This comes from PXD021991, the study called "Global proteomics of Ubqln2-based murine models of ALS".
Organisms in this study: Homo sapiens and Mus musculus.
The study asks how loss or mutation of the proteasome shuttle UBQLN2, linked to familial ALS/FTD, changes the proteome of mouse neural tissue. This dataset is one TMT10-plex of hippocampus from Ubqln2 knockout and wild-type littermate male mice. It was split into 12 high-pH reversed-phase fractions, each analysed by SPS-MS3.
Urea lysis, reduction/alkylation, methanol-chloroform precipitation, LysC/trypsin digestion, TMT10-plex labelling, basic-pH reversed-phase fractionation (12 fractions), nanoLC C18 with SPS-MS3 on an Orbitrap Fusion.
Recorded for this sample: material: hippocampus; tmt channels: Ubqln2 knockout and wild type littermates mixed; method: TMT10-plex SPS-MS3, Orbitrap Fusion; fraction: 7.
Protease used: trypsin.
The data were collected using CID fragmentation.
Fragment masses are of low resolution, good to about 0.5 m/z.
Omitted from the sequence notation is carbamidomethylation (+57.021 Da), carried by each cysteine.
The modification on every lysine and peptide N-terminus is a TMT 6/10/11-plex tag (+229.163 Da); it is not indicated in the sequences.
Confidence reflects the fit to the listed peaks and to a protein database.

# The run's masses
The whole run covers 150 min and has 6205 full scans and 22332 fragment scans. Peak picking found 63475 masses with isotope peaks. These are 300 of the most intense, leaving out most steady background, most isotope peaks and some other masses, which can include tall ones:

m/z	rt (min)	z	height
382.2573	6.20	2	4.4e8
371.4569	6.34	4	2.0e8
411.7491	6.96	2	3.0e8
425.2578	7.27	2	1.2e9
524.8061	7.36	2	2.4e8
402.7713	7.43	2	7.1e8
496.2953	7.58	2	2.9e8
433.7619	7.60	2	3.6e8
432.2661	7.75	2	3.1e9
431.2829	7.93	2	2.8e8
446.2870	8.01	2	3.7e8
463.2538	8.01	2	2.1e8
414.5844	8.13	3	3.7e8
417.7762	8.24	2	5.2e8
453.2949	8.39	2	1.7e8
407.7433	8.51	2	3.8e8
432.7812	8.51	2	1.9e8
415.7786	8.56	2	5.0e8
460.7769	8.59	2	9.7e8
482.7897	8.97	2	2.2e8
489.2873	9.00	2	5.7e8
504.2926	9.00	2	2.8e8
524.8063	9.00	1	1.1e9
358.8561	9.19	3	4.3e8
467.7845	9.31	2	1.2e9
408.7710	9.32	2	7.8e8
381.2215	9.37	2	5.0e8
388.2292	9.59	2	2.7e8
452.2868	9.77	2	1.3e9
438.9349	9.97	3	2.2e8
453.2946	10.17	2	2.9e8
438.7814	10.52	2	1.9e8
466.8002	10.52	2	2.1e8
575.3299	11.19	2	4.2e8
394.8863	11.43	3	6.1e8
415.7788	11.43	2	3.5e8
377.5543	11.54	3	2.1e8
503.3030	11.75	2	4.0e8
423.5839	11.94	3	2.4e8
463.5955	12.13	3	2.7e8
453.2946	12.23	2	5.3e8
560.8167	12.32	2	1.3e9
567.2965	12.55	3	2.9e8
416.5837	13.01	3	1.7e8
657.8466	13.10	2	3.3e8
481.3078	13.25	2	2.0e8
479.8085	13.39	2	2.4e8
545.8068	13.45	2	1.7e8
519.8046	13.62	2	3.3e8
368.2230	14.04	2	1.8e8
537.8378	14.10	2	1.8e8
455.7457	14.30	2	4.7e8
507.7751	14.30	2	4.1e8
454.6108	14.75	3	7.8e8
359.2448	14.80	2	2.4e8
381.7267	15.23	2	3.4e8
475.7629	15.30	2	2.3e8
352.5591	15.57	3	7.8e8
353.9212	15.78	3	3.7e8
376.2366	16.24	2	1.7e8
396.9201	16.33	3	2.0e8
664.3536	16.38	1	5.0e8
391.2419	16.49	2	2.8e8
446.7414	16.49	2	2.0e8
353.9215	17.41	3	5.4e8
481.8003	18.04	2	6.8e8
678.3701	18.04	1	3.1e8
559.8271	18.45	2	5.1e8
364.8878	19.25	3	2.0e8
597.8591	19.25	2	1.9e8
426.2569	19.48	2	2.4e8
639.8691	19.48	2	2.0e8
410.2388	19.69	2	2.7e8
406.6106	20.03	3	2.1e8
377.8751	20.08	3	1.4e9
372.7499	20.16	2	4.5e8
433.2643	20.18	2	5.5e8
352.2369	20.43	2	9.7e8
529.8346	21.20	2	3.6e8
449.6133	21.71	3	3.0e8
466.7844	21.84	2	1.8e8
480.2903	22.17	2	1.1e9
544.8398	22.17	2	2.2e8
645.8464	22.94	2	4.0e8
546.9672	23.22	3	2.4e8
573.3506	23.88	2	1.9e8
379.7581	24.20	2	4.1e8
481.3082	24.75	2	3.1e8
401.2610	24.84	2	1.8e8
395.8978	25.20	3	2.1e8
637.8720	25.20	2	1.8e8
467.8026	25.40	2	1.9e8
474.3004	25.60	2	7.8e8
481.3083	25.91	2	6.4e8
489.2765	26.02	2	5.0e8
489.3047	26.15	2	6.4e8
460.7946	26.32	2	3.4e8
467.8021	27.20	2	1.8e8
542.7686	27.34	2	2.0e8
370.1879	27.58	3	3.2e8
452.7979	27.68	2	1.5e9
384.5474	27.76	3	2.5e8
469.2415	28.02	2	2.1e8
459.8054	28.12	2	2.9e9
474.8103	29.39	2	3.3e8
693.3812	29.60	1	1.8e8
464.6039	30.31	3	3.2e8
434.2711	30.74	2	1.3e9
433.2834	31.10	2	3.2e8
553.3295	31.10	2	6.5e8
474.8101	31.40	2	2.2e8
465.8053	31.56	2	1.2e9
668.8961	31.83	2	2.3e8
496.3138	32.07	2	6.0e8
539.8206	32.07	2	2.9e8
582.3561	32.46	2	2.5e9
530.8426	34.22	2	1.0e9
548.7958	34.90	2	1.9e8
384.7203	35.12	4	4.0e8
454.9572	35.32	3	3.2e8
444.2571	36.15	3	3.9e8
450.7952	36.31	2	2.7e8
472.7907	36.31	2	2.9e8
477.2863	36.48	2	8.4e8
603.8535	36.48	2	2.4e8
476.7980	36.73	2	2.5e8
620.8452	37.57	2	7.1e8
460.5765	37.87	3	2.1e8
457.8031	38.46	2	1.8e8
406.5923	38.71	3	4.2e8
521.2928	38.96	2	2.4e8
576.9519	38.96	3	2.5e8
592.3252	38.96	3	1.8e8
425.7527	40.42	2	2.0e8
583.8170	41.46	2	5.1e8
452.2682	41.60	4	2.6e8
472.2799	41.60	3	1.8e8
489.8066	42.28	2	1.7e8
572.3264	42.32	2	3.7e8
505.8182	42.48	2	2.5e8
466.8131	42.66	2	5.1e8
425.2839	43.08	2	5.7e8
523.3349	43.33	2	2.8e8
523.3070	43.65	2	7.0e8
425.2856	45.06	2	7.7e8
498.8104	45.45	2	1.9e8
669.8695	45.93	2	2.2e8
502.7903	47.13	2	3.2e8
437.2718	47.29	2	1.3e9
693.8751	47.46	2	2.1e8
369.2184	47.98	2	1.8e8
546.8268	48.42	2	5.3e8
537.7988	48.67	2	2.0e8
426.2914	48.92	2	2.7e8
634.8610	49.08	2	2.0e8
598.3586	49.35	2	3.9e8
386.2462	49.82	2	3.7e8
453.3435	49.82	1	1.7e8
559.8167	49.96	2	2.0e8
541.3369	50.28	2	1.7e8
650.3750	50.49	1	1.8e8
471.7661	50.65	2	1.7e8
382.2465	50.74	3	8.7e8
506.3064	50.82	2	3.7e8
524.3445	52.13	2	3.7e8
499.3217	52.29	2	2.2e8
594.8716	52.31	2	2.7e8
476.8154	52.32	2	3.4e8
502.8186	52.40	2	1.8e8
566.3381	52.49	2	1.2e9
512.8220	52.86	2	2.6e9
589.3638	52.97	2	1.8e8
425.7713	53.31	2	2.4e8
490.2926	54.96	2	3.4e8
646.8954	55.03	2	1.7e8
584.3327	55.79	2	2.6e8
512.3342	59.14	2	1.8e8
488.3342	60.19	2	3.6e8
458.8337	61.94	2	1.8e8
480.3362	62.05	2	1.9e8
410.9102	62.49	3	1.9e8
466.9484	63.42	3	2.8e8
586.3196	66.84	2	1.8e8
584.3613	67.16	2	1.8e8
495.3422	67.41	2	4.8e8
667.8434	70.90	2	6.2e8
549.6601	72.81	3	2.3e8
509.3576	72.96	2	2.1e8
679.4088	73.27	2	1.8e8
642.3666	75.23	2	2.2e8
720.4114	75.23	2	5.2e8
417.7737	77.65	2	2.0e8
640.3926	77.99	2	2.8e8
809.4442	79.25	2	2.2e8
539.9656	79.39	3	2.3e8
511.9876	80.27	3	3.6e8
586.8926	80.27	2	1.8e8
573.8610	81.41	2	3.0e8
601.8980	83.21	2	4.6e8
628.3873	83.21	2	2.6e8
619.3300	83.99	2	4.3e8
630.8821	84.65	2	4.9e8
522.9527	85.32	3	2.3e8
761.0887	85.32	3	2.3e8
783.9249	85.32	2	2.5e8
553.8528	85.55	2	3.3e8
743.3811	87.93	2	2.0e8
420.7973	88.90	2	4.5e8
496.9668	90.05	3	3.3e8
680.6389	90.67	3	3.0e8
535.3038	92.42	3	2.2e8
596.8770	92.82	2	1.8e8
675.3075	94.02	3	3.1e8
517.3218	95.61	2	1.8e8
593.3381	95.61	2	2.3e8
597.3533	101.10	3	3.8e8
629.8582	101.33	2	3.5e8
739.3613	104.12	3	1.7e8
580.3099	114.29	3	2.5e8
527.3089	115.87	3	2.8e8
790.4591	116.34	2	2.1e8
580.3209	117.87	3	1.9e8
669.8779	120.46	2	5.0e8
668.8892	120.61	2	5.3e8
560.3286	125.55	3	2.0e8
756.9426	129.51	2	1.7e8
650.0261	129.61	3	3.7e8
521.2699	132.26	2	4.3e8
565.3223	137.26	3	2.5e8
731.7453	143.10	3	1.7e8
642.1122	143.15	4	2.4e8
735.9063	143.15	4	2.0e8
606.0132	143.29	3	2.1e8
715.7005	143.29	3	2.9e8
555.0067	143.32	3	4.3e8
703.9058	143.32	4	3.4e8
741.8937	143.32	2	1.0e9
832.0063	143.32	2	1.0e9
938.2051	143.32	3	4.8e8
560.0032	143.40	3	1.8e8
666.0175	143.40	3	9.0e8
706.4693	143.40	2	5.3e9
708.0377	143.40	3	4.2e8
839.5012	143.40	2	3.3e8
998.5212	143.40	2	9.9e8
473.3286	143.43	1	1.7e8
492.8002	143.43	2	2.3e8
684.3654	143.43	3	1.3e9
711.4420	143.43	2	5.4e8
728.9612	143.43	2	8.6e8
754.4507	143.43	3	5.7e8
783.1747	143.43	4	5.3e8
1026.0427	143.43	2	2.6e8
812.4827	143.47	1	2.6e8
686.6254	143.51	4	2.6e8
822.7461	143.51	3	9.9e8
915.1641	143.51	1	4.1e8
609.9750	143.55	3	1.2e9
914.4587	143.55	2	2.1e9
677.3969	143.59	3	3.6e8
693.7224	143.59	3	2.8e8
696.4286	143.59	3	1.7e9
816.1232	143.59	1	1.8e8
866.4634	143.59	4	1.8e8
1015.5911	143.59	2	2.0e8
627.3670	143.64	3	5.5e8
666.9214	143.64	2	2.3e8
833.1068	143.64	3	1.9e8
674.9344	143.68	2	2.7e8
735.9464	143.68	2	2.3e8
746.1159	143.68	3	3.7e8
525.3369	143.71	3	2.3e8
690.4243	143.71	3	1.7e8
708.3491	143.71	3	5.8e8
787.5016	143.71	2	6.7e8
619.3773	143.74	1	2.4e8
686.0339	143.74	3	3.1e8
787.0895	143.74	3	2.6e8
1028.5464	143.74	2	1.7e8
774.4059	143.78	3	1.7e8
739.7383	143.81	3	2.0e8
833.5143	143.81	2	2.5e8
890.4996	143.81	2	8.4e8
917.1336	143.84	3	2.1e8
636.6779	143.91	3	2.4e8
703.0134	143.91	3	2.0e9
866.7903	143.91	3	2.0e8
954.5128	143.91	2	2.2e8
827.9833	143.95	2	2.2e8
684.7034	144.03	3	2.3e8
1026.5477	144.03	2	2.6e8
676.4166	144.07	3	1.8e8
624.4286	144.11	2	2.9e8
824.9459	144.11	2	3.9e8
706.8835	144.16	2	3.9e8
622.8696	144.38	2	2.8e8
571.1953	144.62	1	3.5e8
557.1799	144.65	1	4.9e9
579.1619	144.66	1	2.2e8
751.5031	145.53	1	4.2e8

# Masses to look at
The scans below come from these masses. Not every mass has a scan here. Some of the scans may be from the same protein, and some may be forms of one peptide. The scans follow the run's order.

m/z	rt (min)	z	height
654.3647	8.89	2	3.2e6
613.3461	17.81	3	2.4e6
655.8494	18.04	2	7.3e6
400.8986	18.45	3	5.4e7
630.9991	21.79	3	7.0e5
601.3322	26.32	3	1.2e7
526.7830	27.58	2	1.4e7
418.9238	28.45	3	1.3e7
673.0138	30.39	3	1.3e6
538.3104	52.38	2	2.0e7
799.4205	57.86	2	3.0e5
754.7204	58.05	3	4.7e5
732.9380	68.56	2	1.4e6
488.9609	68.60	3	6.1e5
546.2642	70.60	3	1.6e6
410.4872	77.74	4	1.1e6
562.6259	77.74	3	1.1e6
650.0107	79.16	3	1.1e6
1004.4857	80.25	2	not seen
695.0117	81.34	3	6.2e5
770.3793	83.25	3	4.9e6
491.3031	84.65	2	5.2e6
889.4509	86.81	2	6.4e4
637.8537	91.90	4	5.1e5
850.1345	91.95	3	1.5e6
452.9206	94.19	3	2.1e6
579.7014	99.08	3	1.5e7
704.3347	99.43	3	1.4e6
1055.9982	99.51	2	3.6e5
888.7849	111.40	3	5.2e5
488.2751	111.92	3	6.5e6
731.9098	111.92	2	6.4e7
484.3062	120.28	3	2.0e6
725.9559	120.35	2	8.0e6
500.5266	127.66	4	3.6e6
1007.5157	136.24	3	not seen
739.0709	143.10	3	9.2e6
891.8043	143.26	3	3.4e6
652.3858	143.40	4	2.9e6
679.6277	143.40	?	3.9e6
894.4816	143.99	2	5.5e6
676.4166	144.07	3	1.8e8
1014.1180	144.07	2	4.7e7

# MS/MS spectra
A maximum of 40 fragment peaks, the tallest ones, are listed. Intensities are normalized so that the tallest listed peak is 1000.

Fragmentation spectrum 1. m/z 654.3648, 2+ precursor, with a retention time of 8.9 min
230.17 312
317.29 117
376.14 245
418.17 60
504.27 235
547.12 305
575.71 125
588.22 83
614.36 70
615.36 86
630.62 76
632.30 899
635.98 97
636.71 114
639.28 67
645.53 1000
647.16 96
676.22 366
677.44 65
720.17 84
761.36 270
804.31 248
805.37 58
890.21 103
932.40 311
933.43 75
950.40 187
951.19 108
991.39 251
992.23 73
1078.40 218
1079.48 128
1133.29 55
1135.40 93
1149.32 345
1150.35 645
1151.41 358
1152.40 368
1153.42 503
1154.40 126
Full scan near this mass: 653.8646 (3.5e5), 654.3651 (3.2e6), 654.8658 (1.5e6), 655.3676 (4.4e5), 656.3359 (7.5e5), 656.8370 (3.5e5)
Peak assignments: 376.14 (y1+); 418.17 (b2+); 504.27 (y2+); 547.12 (b3+); 614.36 (y3-H2O+); 615.36 (y3-NH3+); 632.30 (y3+); 645.53 (parent-H2O++); 676.22 (b4+); 761.36 (y4+); 804.31 (b5+); 805.37 (b5+ M+1); 932.40 (b6+); 933.43 (b6+ M+1)
Proposed peptide: TSEEQQK [highly likely, 95%]
Source protein: Inactive pancreatic lipase-related protein 1 (PNLIPRP1, P54315, Homo sapiens)

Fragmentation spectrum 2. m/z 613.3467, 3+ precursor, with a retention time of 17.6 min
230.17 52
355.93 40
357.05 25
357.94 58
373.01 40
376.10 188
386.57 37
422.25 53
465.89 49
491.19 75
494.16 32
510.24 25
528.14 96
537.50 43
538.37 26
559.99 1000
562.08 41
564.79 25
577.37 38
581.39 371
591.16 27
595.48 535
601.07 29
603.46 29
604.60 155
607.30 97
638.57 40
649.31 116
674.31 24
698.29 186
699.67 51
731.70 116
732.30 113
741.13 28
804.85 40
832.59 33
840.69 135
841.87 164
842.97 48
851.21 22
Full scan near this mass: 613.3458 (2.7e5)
Peak assignments: 376.10 (y1+); 422.25 (b5++); 465.89 (b6++); 491.19 (y2+); 494.16 (b7++); 562.08 (y3+); 595.48 (b9++); 607.30 (parent-H2O+++); 649.31 (y4+); 674.31 (b11++); 731.70 (b12++); 851.21 (y6+)
Proposed peptide: KGGAASGSDSADK [almost certain, 99%]
Source protein: Peptidyl-prolyl cis-trans isomerase NIMA-interacting 4 (Pin4, Q9CWW6)

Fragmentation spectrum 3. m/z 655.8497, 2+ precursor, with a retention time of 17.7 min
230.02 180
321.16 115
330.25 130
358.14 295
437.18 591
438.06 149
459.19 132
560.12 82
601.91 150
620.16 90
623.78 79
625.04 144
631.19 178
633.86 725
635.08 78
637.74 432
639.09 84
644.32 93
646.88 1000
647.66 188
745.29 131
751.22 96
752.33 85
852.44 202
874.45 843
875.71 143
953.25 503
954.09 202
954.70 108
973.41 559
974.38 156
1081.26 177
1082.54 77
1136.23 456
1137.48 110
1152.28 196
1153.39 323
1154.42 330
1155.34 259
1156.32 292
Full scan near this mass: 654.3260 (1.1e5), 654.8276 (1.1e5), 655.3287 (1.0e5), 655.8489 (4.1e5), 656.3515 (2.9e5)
Peak assignments: 321.16 (y2-NH3+); 330.25 (a1+); 358.14 (b1+); 437.18 (y3+); 438.06 (y3+ M+1); 459.19 (b2+); 560.12 (b3+); 631.19 (b4+); 646.88 (parent-H2O++); 745.29 (b5+); 751.22 (y6+); 852.44 (y7+); 874.45 (b6+); 953.25 (y8+); 954.09 (y8+ M+1); 973.41 (b7+); 974.38 (b7+ M+1)
Proposed peptide: QTTANEVYR [almost certain, 99%]
Source protein: Protein piccolo (Pclo, Q9QYX7)

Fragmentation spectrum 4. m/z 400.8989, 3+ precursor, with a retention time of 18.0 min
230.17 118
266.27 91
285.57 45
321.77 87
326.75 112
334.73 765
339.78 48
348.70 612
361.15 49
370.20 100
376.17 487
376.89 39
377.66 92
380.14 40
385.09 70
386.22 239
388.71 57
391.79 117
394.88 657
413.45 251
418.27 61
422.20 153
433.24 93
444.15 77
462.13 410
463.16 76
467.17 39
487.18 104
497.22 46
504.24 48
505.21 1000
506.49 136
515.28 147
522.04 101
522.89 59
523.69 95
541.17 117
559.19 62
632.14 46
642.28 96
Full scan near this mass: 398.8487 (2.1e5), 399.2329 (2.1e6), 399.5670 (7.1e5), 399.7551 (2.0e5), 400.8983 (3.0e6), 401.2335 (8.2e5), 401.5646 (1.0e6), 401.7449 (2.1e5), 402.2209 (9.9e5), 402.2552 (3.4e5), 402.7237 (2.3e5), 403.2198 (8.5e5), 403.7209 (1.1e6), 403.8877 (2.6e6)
Peak assignments: none made
Proposed peptide: no peptide assigned

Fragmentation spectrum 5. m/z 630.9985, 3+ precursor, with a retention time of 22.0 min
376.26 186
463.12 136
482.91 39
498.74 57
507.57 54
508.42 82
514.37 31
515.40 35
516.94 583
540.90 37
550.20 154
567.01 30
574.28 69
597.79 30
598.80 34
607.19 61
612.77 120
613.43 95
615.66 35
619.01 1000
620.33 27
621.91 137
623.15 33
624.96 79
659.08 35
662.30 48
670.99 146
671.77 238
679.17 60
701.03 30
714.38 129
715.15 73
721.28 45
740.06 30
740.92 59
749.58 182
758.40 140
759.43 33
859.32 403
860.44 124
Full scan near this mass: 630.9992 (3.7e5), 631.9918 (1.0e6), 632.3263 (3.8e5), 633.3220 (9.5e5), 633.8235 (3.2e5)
Peak assignments: 376.26 (y1+); 463.12 (y2+); 516.94 (y7++); 550.20 (y3+); 574.28 (b3+); 671.77 (b10++); 679.17 (y4+); 758.40 (b12++ or b5+); 859.32 (b6+); 860.44 (b6+ M+1)
Proposed peptide: QTDPSTPQQESSK [almost certain, 99%]
Source protein: Cyclin-dependent kinase 13 (Cdk13, Q69ZA1)

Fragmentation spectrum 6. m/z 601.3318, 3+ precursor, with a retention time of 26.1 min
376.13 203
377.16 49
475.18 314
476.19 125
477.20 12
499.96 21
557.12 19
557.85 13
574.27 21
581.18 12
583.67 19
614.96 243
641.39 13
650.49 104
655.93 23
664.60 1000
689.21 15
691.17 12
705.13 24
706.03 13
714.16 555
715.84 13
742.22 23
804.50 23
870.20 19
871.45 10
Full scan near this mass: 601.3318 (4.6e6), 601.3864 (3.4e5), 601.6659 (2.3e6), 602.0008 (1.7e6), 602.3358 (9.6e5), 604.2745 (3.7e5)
Peak assignments: 376.13 (y1+); 377.16 (y1+ M+1); 475.18 (y2+); 476.19 (y2+ M+1); 499.96 (b6++); 574.27 (y3+); 614.96 (b8++); 650.49 (y9-NH3++); 664.60 (b9++); 714.16 (b10++); 742.22 (b4+); 804.50 (y5+)
Proposed peptide: QQQQQQN(deam)DVVK [more likely than not, 70%]; else QQQQQ(deam)QNDVVK [less likely, 15%]; else something else [less likely, 15%]
Source protein: Ras-related protein Rab-35 (Rab35, Q6PHN9)

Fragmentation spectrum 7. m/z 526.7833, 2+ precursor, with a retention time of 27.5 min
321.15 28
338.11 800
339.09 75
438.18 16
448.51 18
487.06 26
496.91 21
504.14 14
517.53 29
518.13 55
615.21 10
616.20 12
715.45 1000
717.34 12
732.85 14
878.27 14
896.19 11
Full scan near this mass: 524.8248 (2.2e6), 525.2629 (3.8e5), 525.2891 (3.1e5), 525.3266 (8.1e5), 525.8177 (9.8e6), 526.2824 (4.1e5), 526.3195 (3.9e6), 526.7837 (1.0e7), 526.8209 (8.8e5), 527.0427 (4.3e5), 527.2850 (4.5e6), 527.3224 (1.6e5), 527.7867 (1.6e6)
Peak assignments: 321.15 (y2-NH3+); 338.11 (y2+); 487.06 (b3+); 517.53 (parent-H2O++); 715.45 (b5+)
Proposed peptide: GAELDYR [highly likely, 85%]; else something else [less likely, 15%]
Source protein: Tubulin-specific chaperone E (Tbce, Q8CIV8)

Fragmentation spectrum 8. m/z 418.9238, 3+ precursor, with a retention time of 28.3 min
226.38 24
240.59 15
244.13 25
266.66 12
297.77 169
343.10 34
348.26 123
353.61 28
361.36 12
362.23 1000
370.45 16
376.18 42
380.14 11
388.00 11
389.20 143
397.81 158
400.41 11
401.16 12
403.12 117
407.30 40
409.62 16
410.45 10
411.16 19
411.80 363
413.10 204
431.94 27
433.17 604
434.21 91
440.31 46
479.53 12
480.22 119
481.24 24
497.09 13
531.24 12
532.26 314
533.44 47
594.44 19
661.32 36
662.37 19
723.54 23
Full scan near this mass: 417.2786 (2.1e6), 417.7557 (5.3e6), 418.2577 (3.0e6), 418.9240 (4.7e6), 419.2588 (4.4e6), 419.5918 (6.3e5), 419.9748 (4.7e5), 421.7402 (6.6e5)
Peak assignments: 297.77 (b3++); 343.10 (b1+); 362.23 (b4++); 376.18 (y1+); 403.12 (b5-NH3++ or b5-H2O++); 411.80 (b5++); 413.10 (parent-H2O+++); 433.17 (y2+); 434.21 (y2+ M+1); 440.31 (b6++); 480.22 (b2+); 481.24 (b2+ M+1); 532.26 (y3+); 533.44 (y3+ M+1); 661.32 (y4+); 662.37 (y4+ M+1)
Proposed peptide: LHNEVGK [almost certain, 99%]
Source protein: ADP-ribosylation factor-binding protein GGA3 (Gga3, Q8BMI3)

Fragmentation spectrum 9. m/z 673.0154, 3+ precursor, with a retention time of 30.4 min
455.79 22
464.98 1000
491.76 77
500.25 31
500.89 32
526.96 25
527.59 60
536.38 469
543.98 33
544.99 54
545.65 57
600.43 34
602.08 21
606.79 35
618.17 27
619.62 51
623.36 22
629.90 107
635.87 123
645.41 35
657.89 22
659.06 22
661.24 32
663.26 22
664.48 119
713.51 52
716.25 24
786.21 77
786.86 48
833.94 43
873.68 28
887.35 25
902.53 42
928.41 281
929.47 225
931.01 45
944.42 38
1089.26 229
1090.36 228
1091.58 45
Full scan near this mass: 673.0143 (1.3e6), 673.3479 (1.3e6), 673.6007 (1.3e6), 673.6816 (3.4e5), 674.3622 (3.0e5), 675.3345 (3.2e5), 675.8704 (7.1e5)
Peak assignments: 464.98 (y7++); 536.38 (b11-H2O++); 635.87 (y11++); 663.26 (y4+); 664.48 (y12++); 716.25 (y5-H2O+); 928.41 (y7+); 1089.26 (b11+)
Proposed peptide: GSGGDSGPSSAPPAASEK [highly likely, 90%]
Source protein: Pannexin-2 (Panx2, Q6IMP4)

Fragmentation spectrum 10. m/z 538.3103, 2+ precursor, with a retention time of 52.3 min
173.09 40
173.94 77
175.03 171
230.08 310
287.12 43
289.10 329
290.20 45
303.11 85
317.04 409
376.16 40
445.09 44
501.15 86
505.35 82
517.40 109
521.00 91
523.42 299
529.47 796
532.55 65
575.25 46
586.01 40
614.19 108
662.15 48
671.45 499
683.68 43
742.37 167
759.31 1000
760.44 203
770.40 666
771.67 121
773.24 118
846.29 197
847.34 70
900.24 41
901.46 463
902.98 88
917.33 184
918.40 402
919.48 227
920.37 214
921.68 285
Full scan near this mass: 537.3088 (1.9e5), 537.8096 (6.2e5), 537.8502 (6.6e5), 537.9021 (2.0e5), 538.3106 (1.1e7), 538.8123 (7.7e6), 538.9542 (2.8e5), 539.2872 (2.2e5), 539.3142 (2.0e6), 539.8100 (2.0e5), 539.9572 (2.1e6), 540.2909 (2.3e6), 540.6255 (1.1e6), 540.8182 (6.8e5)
Peak assignments: 175.03 (y1+); 289.10 (a1+); 317.04 (b1+); 445.09 (y4-NH3+); 501.15 (b3+); 529.47 (parent-H2O++); 575.25 (y5+); 614.19 (b4+); 662.15 (y6+); 671.45 (b5+); 742.37 (a6+ or y7-NH3+); 759.31 (y7+); 760.44 (y7+ M+1); 770.40 (b6+); 901.46 (b7+)
Proposed peptide: SPSLGVMR [almost certain, 99%]
Source protein: Fructosamine-3-kinase (Fn3k, Q9ER35)

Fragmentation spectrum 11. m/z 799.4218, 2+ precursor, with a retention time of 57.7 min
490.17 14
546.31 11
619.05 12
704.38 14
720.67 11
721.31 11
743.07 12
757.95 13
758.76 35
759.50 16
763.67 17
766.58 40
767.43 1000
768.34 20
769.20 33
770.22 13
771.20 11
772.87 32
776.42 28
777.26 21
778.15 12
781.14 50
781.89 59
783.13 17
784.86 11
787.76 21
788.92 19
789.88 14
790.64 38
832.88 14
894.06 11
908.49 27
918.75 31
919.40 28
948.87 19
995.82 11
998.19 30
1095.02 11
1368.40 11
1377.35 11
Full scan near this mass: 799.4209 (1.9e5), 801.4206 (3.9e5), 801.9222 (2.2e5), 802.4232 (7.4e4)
Peak assignments: 766.58 (b4+); 790.64 (parent-H2O++)
Proposed peptide: EEMM(ox)QTLNK [more likely than not, 70%]; else EEM(ox)MQTLNK [less likely, 15%]
Source protein: Disheveled-associated activator of morphogenesis 1 (Daam1, Q8BPM0)

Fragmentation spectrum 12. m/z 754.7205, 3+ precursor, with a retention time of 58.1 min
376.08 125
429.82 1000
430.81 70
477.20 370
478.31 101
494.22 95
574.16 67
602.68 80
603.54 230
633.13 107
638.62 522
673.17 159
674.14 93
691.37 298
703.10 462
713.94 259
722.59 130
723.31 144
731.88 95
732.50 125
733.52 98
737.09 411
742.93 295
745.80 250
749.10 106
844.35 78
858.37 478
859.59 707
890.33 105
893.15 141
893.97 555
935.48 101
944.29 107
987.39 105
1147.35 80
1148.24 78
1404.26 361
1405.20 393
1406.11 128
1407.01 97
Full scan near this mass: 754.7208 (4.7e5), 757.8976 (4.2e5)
Peak assignments: 376.08 (y1+); 429.82 (y6++); 477.20 (y2+); 478.31 (y2+ M+1); 494.22 (y7++); 574.16 (b3+); 602.68 (b10++); 633.13 (y4+); 638.62 (b11++); 673.17 (b4+); 703.10 (b12++); 844.35 (b15++); 858.37 (y6+); 890.33 (b6+); 893.15 (b16++); 987.39 (y7+); 1147.35 (b9+)
Proposed peptide: QN(deam)TVGCGAEGAEPQGVTK [more likely than not, 65%]; else Q(deam)NTVGCGAEGAEPQGVTK [less likely, 30%]
Source protein: Fructosamine-3-kinase (Fn3k, Q9ER35)

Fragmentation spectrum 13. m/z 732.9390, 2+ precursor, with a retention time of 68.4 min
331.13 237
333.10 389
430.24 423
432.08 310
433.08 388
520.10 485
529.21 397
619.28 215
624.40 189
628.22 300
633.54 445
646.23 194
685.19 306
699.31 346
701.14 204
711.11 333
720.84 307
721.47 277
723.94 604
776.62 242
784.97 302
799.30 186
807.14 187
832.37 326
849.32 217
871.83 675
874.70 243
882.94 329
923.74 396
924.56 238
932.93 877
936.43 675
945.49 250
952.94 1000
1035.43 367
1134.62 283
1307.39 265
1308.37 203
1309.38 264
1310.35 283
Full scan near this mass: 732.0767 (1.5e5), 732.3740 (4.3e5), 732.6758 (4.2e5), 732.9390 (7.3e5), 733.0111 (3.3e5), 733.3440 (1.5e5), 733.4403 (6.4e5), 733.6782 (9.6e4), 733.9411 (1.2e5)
Peak assignments: 331.13 (b1+); 430.24 (b2+); 433.08 (y2+); 520.10 (y3+); 529.21 (b3+); 633.54 (y4+); 723.94 (parent-H2O++); 832.37 (b6+); 849.32 (y6+); 936.43 (y7+); 945.49 (b7+); 1035.43 (y8+); 1134.62 (y9+)
Proposed peptide: TVVSSEISGK [almost certain, 99%]
Source protein: Phosphatidylinositol 4,5-bisphosphate 3-kinase catalytic subunit beta isoform (Pik3cb, Q8BTI9)

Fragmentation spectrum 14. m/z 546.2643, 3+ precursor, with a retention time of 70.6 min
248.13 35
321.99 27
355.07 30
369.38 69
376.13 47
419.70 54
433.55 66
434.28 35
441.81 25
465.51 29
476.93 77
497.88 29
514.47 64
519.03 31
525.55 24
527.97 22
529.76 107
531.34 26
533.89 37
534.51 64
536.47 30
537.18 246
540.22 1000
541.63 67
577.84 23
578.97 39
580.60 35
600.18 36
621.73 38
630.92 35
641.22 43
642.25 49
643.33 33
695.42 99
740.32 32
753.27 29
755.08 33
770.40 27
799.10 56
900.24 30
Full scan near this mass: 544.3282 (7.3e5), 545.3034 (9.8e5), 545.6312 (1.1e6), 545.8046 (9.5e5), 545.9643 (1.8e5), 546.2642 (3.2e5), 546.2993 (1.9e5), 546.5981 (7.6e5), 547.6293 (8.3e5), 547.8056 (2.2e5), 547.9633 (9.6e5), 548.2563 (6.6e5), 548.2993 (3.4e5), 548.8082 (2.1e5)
Peak assignments: none made
Proposed peptide: no peptide assigned

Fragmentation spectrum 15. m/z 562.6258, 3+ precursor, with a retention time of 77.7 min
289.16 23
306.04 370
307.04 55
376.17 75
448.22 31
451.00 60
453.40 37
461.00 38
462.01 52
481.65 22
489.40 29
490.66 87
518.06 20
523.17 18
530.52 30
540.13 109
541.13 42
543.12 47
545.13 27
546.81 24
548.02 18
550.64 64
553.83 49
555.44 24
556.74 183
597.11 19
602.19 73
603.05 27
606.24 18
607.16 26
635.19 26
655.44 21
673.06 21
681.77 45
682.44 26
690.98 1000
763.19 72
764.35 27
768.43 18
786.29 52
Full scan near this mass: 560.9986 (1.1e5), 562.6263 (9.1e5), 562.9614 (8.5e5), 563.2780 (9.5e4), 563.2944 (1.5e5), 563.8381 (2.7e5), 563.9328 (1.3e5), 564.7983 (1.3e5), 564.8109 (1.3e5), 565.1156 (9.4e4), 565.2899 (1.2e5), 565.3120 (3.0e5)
Peak assignments: 306.04 (y2+); 490.66 (b8++); 540.13 (b9++); 556.74 (parent-H2O+++); 602.19 (b4+); 603.05 (b4+ M+1); 607.16 (y4+); 690.98 (b11++); 763.19 (y6+); 764.35 (y6+ M+1); 786.29 (b6+)
Proposed peptide: TVATPSHGVWDMR [highly likely, 95%]
Source protein: Protein argonaute-3 (Ago3, Q8CJF9)

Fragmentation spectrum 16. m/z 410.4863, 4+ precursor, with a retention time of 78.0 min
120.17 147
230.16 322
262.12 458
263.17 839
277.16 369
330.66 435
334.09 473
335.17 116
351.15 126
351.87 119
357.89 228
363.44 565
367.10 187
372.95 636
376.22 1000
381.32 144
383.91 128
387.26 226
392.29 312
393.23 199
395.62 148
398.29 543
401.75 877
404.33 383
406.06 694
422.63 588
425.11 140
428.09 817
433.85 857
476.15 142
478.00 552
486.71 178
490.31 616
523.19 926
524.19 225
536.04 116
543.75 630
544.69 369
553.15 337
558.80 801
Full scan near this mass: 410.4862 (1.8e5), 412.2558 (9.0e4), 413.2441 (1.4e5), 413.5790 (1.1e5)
Peak assignments: 120.17 (imm. F); 277.16 (b2++); 334.09 (b3++); 376.22 (y1+); 387.26 (y4++); 398.29 (b4++); 406.06 (parent-H2O++++); 422.63 (y5++); 433.85 (b5++); 486.71 (y6++); 490.31 (b6++); 523.19 (y2+); 524.19 (y2+ M+1); 543.75 (y7++); 553.15 (b2+); 558.80 (b7++)
Proposed peptide: WHNQALHFK [almost certain, 99%]
Source protein: SH2 domain-containing protein 3C (Sh2d3c, Q9QZS8)

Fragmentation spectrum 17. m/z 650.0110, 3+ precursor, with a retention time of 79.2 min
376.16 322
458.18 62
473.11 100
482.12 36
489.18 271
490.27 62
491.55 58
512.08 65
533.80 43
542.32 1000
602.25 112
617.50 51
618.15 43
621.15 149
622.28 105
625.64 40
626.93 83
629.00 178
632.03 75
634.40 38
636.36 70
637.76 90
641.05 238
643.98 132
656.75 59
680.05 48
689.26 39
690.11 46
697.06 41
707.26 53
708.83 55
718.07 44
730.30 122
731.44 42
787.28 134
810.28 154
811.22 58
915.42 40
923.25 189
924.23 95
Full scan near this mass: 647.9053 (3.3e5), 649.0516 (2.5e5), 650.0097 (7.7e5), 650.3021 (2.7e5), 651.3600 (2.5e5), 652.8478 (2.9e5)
Peak assignments: 376.16 (y1+); 489.18 (y2+); 490.27 (y2+ M+1); 621.15 (b8++); 636.36 (y3+); 641.05 (y9++); 643.98 (parent-H2O+++); 656.75 (b9++); 707.26 (y4+); 730.30 (b10++); 787.28 (b11++)
Proposed peptide: YHHQEGMEAFLK [almost certain, 99%]
Source protein: Carboxypeptidase M (Cpm, Q80V42)

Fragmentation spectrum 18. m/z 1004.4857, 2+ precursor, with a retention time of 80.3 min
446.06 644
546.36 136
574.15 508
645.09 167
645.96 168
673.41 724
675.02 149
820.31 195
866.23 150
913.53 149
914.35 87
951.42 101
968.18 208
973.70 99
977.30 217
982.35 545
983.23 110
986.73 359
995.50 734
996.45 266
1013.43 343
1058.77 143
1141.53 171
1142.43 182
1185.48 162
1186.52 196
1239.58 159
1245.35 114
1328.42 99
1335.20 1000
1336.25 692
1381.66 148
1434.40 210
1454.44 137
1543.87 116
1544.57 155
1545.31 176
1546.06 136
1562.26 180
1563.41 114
Peak assignments: 446.06 (b2+); 546.36 (a3+); 574.15 (b3+); 645.09 (a4+); 673.41 (b4+); 866.23 (y7+); 977.30 (y8-H2O+); 1013.43 (b7+); 1142.43 (b8+); 1328.42 (b9+); 1335.20 (y11+); 1336.25 (y11+ M+1); 1434.40 (y12+); 1454.44 (b11-H2O+); 1544.57 (y13-H2O+)
Proposed peptide: TDQVPQDEWSGYTPR [highly likely, 90%]
Source protein: a variant or close relative of Disks large-associated protein 1 (Dlgap1, Q9D415)

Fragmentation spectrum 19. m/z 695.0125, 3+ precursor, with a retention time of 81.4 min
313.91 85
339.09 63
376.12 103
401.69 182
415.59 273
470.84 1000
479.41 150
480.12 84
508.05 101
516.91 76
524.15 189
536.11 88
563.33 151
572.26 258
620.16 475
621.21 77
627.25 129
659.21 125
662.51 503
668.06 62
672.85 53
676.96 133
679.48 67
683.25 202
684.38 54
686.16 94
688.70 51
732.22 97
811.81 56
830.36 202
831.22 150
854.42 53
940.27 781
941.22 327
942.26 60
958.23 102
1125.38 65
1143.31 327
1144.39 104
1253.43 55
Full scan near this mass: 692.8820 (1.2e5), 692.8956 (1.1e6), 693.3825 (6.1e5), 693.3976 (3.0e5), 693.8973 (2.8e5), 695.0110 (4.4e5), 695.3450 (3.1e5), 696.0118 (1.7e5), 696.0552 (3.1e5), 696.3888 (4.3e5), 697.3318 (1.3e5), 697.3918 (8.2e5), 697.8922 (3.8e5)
Peak assignments: 376.12 (y1+); 415.59 (b6++); 470.84 (b7-H2O++ or y5++); 479.41 (b7++); 508.05 (b8++); 536.11 (y2+); 563.33 (y7++ or b9-H2O++); 572.26 (b9++); 620.16 (b4+); 621.21 (b4+ M+1); 627.25 (y8++); 683.25 (y3+); 684.38 (y3+ M+1); 732.22 (y10++); 830.36 (b6+); 854.42 (b13++); 940.27 (y5+); 941.22 (y5+ M+1); 958.23 (b7+); 1143.31 (b9+); 1144.39 (b9+ M+1); 1253.43 (y8+)
Proposed peptide: DAGM(ox)PIQGQPCFCK [almost certain, 99%]
Source protein: Protein argonaute-3 (Ago3, Q8CJF9) (or a close relative)

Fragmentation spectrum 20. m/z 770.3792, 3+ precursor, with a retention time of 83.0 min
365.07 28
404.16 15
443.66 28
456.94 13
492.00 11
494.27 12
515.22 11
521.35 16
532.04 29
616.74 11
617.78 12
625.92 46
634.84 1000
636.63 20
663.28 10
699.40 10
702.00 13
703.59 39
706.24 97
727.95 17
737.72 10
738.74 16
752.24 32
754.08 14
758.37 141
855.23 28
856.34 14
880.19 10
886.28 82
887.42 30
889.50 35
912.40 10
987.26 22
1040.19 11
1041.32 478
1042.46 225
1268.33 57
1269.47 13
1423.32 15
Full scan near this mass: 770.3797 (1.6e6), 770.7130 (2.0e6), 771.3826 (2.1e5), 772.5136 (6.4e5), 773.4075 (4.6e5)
Peak assignments: 443.66 (y10++); 532.04 (y6+); 634.84 (y14++); 855.23 (b7+); 856.34 (b7+ M+1); 886.28 (y10+); 887.42 (y10+ M+1); 987.26 (y11+); 1041.32 (b9+); 1042.46 (b9+ M+1); 1268.33 (y14+); 1269.47 (y14+ M+1)
Proposed peptide: LGDPDGAGEPPSTPSGLGAGGDR [highly likely, 90%]
Source protein: Dystrophia myotonica WD repeat-containing protein (Dmwd, Q08274)

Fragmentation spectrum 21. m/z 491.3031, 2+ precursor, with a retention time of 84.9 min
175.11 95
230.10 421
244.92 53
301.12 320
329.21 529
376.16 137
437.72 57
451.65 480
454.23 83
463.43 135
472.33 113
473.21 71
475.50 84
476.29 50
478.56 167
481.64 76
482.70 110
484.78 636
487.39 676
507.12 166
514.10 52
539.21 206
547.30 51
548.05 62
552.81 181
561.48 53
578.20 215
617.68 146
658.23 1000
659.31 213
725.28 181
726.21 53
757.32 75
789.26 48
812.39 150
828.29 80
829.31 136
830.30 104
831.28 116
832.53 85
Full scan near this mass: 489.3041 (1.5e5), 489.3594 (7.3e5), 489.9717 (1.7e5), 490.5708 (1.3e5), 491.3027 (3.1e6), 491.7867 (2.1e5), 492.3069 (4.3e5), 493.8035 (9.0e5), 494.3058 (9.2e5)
Peak assignments: none made
Proposed peptide: none found

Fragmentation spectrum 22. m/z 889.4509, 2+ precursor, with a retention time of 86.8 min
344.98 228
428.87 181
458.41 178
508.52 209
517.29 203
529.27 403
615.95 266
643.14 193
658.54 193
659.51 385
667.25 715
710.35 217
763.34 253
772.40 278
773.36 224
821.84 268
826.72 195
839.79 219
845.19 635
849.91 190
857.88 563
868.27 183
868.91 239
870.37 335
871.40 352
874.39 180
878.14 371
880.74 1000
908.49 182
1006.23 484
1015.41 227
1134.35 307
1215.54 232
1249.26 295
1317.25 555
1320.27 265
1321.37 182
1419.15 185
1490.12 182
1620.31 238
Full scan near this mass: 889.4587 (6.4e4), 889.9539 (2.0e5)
Peak assignments: 344.98 (b1+); 458.41 (b2+); 529.27 (b3+); 643.14 (b4+); 763.34 (y6+); 772.40 (b5+); 868.27 (b6-H2O+); 874.39 (y7-H2O+); 880.74 (parent-H2O++); 1006.23 (y8+); 1015.41 (b7+); 1215.54 (b9+); 1249.26 (y10+); 1320.27 (y11+); 1321.37 (y11+ M+1)
Proposed peptide: DIANENEAQ(deam)FQIR [highly likely, 90%]; else DIANENEAQFQ(deam)IR [less likely, 5%]
Source protein: AP-1 complex subunit beta-1 (Ap1b1, O35643)

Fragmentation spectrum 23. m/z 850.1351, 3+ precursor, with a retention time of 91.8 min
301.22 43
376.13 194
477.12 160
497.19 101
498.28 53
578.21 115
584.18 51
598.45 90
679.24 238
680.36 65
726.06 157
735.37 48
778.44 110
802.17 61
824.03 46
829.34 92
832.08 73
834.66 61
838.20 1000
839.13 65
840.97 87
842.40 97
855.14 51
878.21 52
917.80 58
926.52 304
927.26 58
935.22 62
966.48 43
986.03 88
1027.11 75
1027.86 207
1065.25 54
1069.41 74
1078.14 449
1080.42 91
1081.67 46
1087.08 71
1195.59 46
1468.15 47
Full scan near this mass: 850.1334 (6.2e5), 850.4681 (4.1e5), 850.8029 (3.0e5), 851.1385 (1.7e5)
Peak assignments: 301.22 (b1+); 376.13 (y1+); 477.12 (y2+); 497.19 (b3+); 578.21 (y3+); 584.18 (b4+); 598.45 (b11++); 679.24 (y4+); 680.36 (y4+ M+1); 778.44 (y5+); 842.40 (b16++); 926.52 (b18-H2O++); 966.48 (y7+); 986.03 (b19++); 1027.86 (b20-H2O++ or b20-NH3++); 1078.14 (b21-H2O++); 1080.42 (y8+); 1087.08 (b21++); 1195.59 (b11+)
Proposed peptide: APVSPSSPSGVSSVNTSVTTTK [almost certain, 99%]
Source protein: Golgin subfamily A member 5 (Golga5, Q9QYE6)

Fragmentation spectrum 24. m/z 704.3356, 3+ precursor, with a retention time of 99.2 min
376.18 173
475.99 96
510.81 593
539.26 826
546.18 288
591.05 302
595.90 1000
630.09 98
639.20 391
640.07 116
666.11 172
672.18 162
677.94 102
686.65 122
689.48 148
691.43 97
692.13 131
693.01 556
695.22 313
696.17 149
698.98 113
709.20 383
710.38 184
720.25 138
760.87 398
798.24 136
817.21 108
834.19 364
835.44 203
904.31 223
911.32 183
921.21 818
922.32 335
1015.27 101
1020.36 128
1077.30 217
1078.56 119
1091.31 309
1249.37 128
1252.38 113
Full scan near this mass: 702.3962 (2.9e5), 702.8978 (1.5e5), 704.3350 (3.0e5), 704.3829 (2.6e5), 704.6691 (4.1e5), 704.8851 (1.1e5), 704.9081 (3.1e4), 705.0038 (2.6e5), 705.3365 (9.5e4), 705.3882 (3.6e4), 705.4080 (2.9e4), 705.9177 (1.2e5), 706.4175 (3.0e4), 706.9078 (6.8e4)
Peak assignments: 475.99 (y3+); 510.81 (b7++); 539.26 (b8++); 546.18 (b3+); 591.05 (y4+); 595.90 (b9++ or y10++); 630.09 (b10-H2O++); 639.20 (b10++); 692.13 (b4-NH3+); 709.20 (b4+); 710.38 (b4+ M+1); 720.25 (y5+); 760.87 (b12++); 817.21 (y6-NH3+); 834.19 (y6+); 904.31 (b6-NH3+); 911.32 (b14++); 921.21 (y7+); 922.32 (y7+ M+1); 1020.36 (b7+); 1077.30 (b8+); 1091.31 (y9+)
Proposed peptide: SQTYPDVGLSNEDWDR [almost certain, 99%]
Source protein: Glutamate receptor-interacting protein 1 (Grip1, Q925T6)

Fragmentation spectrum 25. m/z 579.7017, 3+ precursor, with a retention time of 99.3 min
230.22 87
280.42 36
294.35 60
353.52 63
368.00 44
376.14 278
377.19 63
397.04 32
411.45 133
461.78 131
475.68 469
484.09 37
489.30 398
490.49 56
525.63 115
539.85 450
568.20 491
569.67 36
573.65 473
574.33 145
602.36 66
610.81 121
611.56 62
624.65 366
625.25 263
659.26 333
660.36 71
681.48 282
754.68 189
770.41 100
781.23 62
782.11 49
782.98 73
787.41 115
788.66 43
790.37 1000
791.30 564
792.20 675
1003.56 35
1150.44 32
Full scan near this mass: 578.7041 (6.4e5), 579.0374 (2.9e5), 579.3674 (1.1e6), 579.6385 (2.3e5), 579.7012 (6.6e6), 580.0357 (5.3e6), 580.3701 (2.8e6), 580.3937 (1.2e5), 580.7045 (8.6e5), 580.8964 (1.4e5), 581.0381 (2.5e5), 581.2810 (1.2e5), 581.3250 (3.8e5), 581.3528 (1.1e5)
Peak assignments: 294.35 (b1++); 376.14 (y1+); 377.19 (y1+ M+1); 411.45 (b3++); 475.68 (b4++); 489.30 (y2+); 490.49 (y2+ M+1); 539.85 (b5++); 568.20 (b6++); 573.65 (parent-H2O+++); 602.36 (y3+); 624.65 (b7++); 659.26 (y4+); 660.36 (y4+ M+1); 681.48 (b8++); 770.41 (y5-NH3+); 787.41 (y5+); 1003.56 (y7+); 1150.44 (y8+)
Proposed peptide: KFSEQGLLK [almost certain, 99%]
Source protein: Receptor-type tyrosine-protein phosphatase zeta (Ptprz1, B9EKR1)

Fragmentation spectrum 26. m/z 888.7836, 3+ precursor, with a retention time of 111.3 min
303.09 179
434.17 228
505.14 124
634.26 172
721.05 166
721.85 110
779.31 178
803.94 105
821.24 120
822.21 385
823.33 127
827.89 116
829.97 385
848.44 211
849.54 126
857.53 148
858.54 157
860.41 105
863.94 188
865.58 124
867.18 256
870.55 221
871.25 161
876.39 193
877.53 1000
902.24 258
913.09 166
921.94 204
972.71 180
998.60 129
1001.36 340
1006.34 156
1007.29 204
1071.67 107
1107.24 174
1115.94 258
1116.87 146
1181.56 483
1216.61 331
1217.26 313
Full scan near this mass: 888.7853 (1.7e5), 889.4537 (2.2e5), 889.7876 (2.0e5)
Peak assignments: 303.09 (y3+); 434.17 (y4+); 505.14 (y5+); 634.26 (y6+); 721.05 (y7+); 779.31 (b12++); 803.94 (y15++); 822.21 (y8+); 823.33 (y8+ M+1); 829.97 (b13++); 877.53 (b14-H2O++); 902.24 (b6+); 913.09 (b15-H2O++); 921.94 (b15++); 972.71 (b16++ or y19-H2O++); 1001.36 (b7+); 1006.34 (y10+); 1071.67 (b18-H2O++); 1107.24 (y11+); 1115.94 (b19++); 1181.56 (b20++); 1216.61 (b21++)
Proposed peptide: IETETVVGEQNQTLATSEAMAGR [almost certain, 99%]
Source protein: Armadillo repeat containing, X-linked 4 (Armcx4, E9PWM3)

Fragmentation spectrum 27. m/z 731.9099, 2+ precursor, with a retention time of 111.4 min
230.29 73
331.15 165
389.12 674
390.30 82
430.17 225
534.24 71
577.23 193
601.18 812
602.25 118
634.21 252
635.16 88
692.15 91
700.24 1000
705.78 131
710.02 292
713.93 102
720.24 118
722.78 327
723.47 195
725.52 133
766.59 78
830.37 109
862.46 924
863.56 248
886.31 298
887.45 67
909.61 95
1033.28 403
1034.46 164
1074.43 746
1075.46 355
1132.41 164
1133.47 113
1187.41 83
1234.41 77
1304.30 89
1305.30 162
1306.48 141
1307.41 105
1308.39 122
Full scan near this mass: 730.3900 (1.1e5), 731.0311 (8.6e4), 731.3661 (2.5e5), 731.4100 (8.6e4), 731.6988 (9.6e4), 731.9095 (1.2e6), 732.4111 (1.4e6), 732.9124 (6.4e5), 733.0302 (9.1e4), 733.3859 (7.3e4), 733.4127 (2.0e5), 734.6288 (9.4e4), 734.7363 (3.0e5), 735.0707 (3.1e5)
Peak assignments: 331.15 (b1+); 389.12 (y3+); 390.30 (y3+ M+1); 430.17 (b2+); 577.23 (b3+); 601.18 (y5+); 602.25 (y5+ M+1); 634.21 (b4+); 635.16 (b4+ M+1); 722.78 (parent-H2O++); 862.46 (b6+); 863.56 (b6+ M+1); 886.31 (y8+); 887.45 (y8+ M+1); 1033.28 (y9+); 1034.46 (y9+ M+1); 1074.43 (b8+); 1075.46 (b8+ M+1); 1132.41 (y10+); 1133.47 (y10+ M+1); 1187.41 (b9+)
Proposed peptide: TVFGVEPDLTR [almost certain, 99%]
Source protein: Cytosolic non-specific dipeptidase (Cndp2, Q9D1A2)

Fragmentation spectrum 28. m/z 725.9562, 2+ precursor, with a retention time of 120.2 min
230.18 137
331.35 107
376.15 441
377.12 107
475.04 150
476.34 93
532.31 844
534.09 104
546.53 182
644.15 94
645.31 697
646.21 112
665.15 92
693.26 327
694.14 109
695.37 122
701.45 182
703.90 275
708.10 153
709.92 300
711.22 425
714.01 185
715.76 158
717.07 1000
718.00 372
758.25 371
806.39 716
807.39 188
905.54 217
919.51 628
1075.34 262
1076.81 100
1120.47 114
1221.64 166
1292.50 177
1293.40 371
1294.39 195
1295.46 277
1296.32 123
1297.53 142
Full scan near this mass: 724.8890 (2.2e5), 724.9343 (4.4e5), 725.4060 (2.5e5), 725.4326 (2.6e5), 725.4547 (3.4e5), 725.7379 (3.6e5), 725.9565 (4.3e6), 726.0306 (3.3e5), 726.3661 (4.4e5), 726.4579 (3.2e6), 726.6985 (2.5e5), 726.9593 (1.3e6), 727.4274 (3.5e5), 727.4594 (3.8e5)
Peak assignments: 376.15 (y1+); 377.12 (y1+ M+1); 532.31 (y3+); 645.31 (y4+); 646.21 (y4+ M+1); 693.26 (b4+); 694.14 (b4+ M+1); 717.07 (parent-H2O++); 758.25 (y5+); 806.39 (b5+); 807.39 (b5+ M+1); 905.54 (y6+); 919.51 (b6+); 1120.47 (y8+)
Proposed peptide: TNTFIIGVK [almost certain, 99%]
Source protein: Glutathione hydrolase 7 (Ggt7, Q99JP7)

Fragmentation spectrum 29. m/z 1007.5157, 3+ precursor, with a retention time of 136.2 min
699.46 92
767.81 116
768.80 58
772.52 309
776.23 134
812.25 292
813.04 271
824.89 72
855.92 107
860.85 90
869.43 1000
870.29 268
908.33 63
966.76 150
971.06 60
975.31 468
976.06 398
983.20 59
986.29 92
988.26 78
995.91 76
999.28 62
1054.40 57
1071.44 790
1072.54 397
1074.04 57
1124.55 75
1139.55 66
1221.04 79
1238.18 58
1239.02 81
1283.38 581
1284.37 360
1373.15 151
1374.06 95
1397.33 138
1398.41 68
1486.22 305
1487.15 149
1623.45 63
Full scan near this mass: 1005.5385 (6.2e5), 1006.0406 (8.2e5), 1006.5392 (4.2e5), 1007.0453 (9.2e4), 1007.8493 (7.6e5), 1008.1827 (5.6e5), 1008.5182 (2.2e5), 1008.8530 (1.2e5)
Peak assignments: 699.46 (y11++); 767.81 (y12++); 772.52 (y5+); 812.25 (b13++); 860.85 (b14-NH3++ or b14-H2O++); 869.43 (b14++); 975.31 (b16++); 976.06 (y16++); 983.20 (b7+); 1054.40 (y8-NH3+); 1071.44 (y8+); 1072.54 (y8+ M+1); 1139.55 (b9-H2O+); 1221.04 (b21-H2O++); 1283.38 (y10+); 1284.37 (y10+ M+1); 1397.33 (y11+); 1398.41 (y11+ M+1); 1623.45 (b13+)
Proposed peptide: SMTSSFLSSSEIHNPDPTTPLGEK [highly likely, 90%]
Source protein: Reticulon-3 (Rtn3, Q9ES97)

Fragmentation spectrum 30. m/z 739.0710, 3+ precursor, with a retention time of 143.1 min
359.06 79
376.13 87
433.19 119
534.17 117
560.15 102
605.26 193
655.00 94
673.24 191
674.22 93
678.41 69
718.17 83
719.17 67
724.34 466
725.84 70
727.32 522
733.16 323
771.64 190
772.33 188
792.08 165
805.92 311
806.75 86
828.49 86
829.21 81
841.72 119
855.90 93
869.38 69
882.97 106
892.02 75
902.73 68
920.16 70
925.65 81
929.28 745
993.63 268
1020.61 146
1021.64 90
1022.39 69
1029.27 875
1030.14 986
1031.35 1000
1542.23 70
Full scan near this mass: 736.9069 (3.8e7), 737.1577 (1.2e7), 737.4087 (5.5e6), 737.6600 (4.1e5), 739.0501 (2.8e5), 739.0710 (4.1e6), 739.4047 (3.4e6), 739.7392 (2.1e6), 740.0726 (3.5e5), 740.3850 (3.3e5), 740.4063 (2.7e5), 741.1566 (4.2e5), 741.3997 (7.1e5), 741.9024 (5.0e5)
Peak assignments: 359.06 (b1+); 376.13 (y1+); 433.19 (y2+); 534.17 (y3+); 560.15 (b4+); 605.26 (y4+); 673.24 (b5+); 674.22 (b5+ M+1); 733.16 (parent-H2O+++); 771.64 (y12++); 805.92 (b13++); 828.49 (y13++); 841.72 (b14++); 869.38 (b7+); 882.97 (b15-H2O++); 929.28 (y16++); 1031.35 (y7+)
Proposed peptide: EGGSIPVTLTFQEATGK and a sodium ion in place of a proton (+21.982 Da), position not fixed by the fragments [highly likely, 90%]
Source protein: Cytosolic non-specific dipeptidase (Cndp2, Q9D1A2)

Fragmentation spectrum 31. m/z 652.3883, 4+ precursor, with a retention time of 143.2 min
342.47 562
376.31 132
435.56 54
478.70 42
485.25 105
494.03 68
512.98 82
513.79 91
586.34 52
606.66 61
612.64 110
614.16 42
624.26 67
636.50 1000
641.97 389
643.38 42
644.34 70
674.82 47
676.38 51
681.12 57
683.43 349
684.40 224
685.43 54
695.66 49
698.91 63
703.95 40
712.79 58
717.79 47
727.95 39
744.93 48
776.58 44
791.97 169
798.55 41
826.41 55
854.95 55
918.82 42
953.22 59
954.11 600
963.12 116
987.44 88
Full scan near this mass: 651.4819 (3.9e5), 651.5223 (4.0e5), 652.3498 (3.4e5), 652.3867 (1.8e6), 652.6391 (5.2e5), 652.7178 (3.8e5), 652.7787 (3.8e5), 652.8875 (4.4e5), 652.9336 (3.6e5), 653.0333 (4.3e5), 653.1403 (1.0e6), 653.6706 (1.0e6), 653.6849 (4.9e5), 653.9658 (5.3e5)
Peak assignments: 342.47 (y4++); 376.31 (y1+); 586.34 (y3+); 612.64 (b10++); 624.26 (b4+); 683.43 (y4+); 776.58 (b13++); 798.55 (b6+)
Proposed peptide: PAILSSQVQAQAQVTTAPPLK [highly likely, 90%]
Source protein: Protein piccolo (Pclo, Q9QYX7)

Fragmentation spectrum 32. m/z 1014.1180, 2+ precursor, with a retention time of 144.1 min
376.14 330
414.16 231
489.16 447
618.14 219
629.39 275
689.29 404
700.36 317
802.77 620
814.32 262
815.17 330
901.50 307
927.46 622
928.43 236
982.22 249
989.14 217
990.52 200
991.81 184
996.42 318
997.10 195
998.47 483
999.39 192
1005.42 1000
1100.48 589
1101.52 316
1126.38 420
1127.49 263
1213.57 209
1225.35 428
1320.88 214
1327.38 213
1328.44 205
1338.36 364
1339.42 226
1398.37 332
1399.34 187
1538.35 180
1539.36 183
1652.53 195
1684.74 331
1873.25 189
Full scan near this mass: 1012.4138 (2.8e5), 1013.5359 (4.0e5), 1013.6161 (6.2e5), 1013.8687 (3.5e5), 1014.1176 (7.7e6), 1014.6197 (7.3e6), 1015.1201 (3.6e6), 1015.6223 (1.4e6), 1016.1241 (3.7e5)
Peak assignments: 376.14 (y1+); 414.16 (b2+); 489.16 (y2+); 618.14 (y3+); 629.39 (b4+); 689.29 (y4+); 700.36 (b5+); 814.32 (b6+); 901.50 (y6+); 927.46 (b7+); 928.43 (b7+ M+1); 998.47 (b8+); 999.39 (b8+ M+1); 1005.42 (parent-H2O++); 1100.48 (y8+); 1101.52 (y8+ M+1); 1126.38 (b9+); 1127.49 (b9+ M+1); 1213.57 (y9+); 1225.35 (b10+); 1684.74 (y14+)
Proposed peptide: LASQANIAQVLAELK [almost certain, 99%]
Source protein: AP-1 complex subunit beta-1 (Ap1b1, O35643) (or a close relative)

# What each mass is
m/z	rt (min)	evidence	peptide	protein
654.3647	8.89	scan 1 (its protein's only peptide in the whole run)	TSEEQQK	PNLIPRP1 (rests on one peptide)
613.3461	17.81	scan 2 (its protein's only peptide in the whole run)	KGGAASGSDSADK	Pin4 (rests on one peptide)
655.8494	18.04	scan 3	QTTANEVYR	Pclo
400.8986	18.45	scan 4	unknown	-
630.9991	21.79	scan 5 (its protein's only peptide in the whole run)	QTDPSTPQQESSK	Cdk13 (rests on one peptide)
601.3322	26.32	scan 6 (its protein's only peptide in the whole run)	QQQQQQN(deam)DVVK (site uncertain)	Rab35 (rests on one peptide)
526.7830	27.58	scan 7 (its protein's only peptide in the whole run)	GAELDYR	Tbce (rests on one peptide)
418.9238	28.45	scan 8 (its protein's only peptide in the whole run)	LHNEVGK	Gga3 (rests on one peptide)
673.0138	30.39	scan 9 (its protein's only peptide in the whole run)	GSGGDSGPSSAPPAASEK	Panx2 (rests on one peptide)
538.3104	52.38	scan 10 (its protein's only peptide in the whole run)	SPSLGVMR	Fn3k (rests on one peptide)
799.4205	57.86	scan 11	EEMM(ox)QTLNK (site uncertain)	Daam1
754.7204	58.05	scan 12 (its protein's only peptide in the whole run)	QN(deam)TVGCGAEGAEPQGVTK (site uncertain)	Fn3k (rests on one peptide)
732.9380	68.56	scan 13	TVVSSEISGK	Pik3cb
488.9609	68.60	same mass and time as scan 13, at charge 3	TVVSSEISGK	Pik3cb
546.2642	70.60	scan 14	unknown	-
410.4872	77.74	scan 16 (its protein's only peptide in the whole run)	WHNQALHFK	Sh2d3c (rests on one peptide)
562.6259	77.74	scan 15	TVATPSHGVWDMR	Ago3
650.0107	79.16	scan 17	YHHQEGMEAFLK	Cpm
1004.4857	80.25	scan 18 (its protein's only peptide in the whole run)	TDQVPQDEWSGYTPR	a variant or close relative of Dlgap1 (rests on one peptide)
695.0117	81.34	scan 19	DAGM(ox)PIQGQPCFCK	Ago3 (or a close relative)
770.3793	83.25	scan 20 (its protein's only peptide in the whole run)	LGDPDGAGEPPSTPSGLGAGGDR	Dmwd (rests on one peptide)
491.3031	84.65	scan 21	unknown	-
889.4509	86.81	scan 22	DIANENEAQ(deam)FQIR (site uncertain)	Ap1b1
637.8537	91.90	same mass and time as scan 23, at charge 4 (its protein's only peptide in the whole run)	APVSPSSPSGVSSVNTSVTTTK	Golga5 (rests on one peptide)
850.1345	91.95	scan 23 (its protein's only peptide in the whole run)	APVSPSSPSGVSSVNTSVTTTK	Golga5 (rests on one peptide)
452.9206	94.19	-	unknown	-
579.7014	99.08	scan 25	KFSEQGLLK	Ptprz1
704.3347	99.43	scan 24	SQTYPDVGLSNEDWDR	Grip1
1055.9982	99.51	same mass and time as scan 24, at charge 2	SQTYPDVGLSNEDWDR	Grip1
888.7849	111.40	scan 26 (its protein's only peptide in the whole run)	IETETVVGEQNQTLATSEAMAGR	Armcx4 (rests on one peptide)
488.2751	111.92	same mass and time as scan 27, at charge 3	TVFGVEPDLTR	Cndp2
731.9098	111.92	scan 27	TVFGVEPDLTR	Cndp2
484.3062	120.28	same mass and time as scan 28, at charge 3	TNTFIIGVK	Ggt7
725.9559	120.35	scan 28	TNTFIIGVK	Ggt7
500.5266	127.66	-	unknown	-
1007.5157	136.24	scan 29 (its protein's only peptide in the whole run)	SMTSSFLSSSEIHNPDPTTPLGEK	Rtn3 (rests on one peptide)
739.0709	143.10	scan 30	EGGSIPVTLTFQEATGK, carrying a sodium ion in place of a proton (+21.982 Da) at an undetermined site	Cndp2
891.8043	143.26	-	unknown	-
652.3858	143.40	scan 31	PAILSSQVQAQAQVTTAPPLK	Pclo
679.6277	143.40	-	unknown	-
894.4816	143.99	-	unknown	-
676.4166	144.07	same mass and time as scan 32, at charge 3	LASQANIAQVLAELK	Ap1b1 (or a close relative)
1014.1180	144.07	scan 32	LASQANIAQVLAELK	Ap1b1 (or a close relative)

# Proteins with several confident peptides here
- Scans 3 and 31: 2 peptides of Protein piccolo (Pclo, Q9QYX7). These scans cover residues 719-739 and 2685-2693 of its 5068 residues.
- Scans 10 and 12: 2 peptides of Fructosamine-3-kinase (Fn3k, Q9ER35). These scans cover residues 125-142 and 298-305 of its 309 residues.
- Scans 15 and 19: 2 peptides of Protein argonaute-3 (Ago3, Q8CJF9). These scans cover residues 427-439 and 481-494 of its 860 residues. 1 of the peptides could also come from a close relative.
- Scans 22 and 32: 2 peptides of AP-1 complex subunit beta-1 (Ap1b1, O35643). These scans cover residues 345-359 and 849-861 of its 943 residues. 1 of the peptides could also come from a close relative.
- Scans 27 and 30: 2 peptides of Cytosolic non-specific dipeptidase (Cndp2, Q9D1A2). These scans cover residues 403-430 of its 475 residues.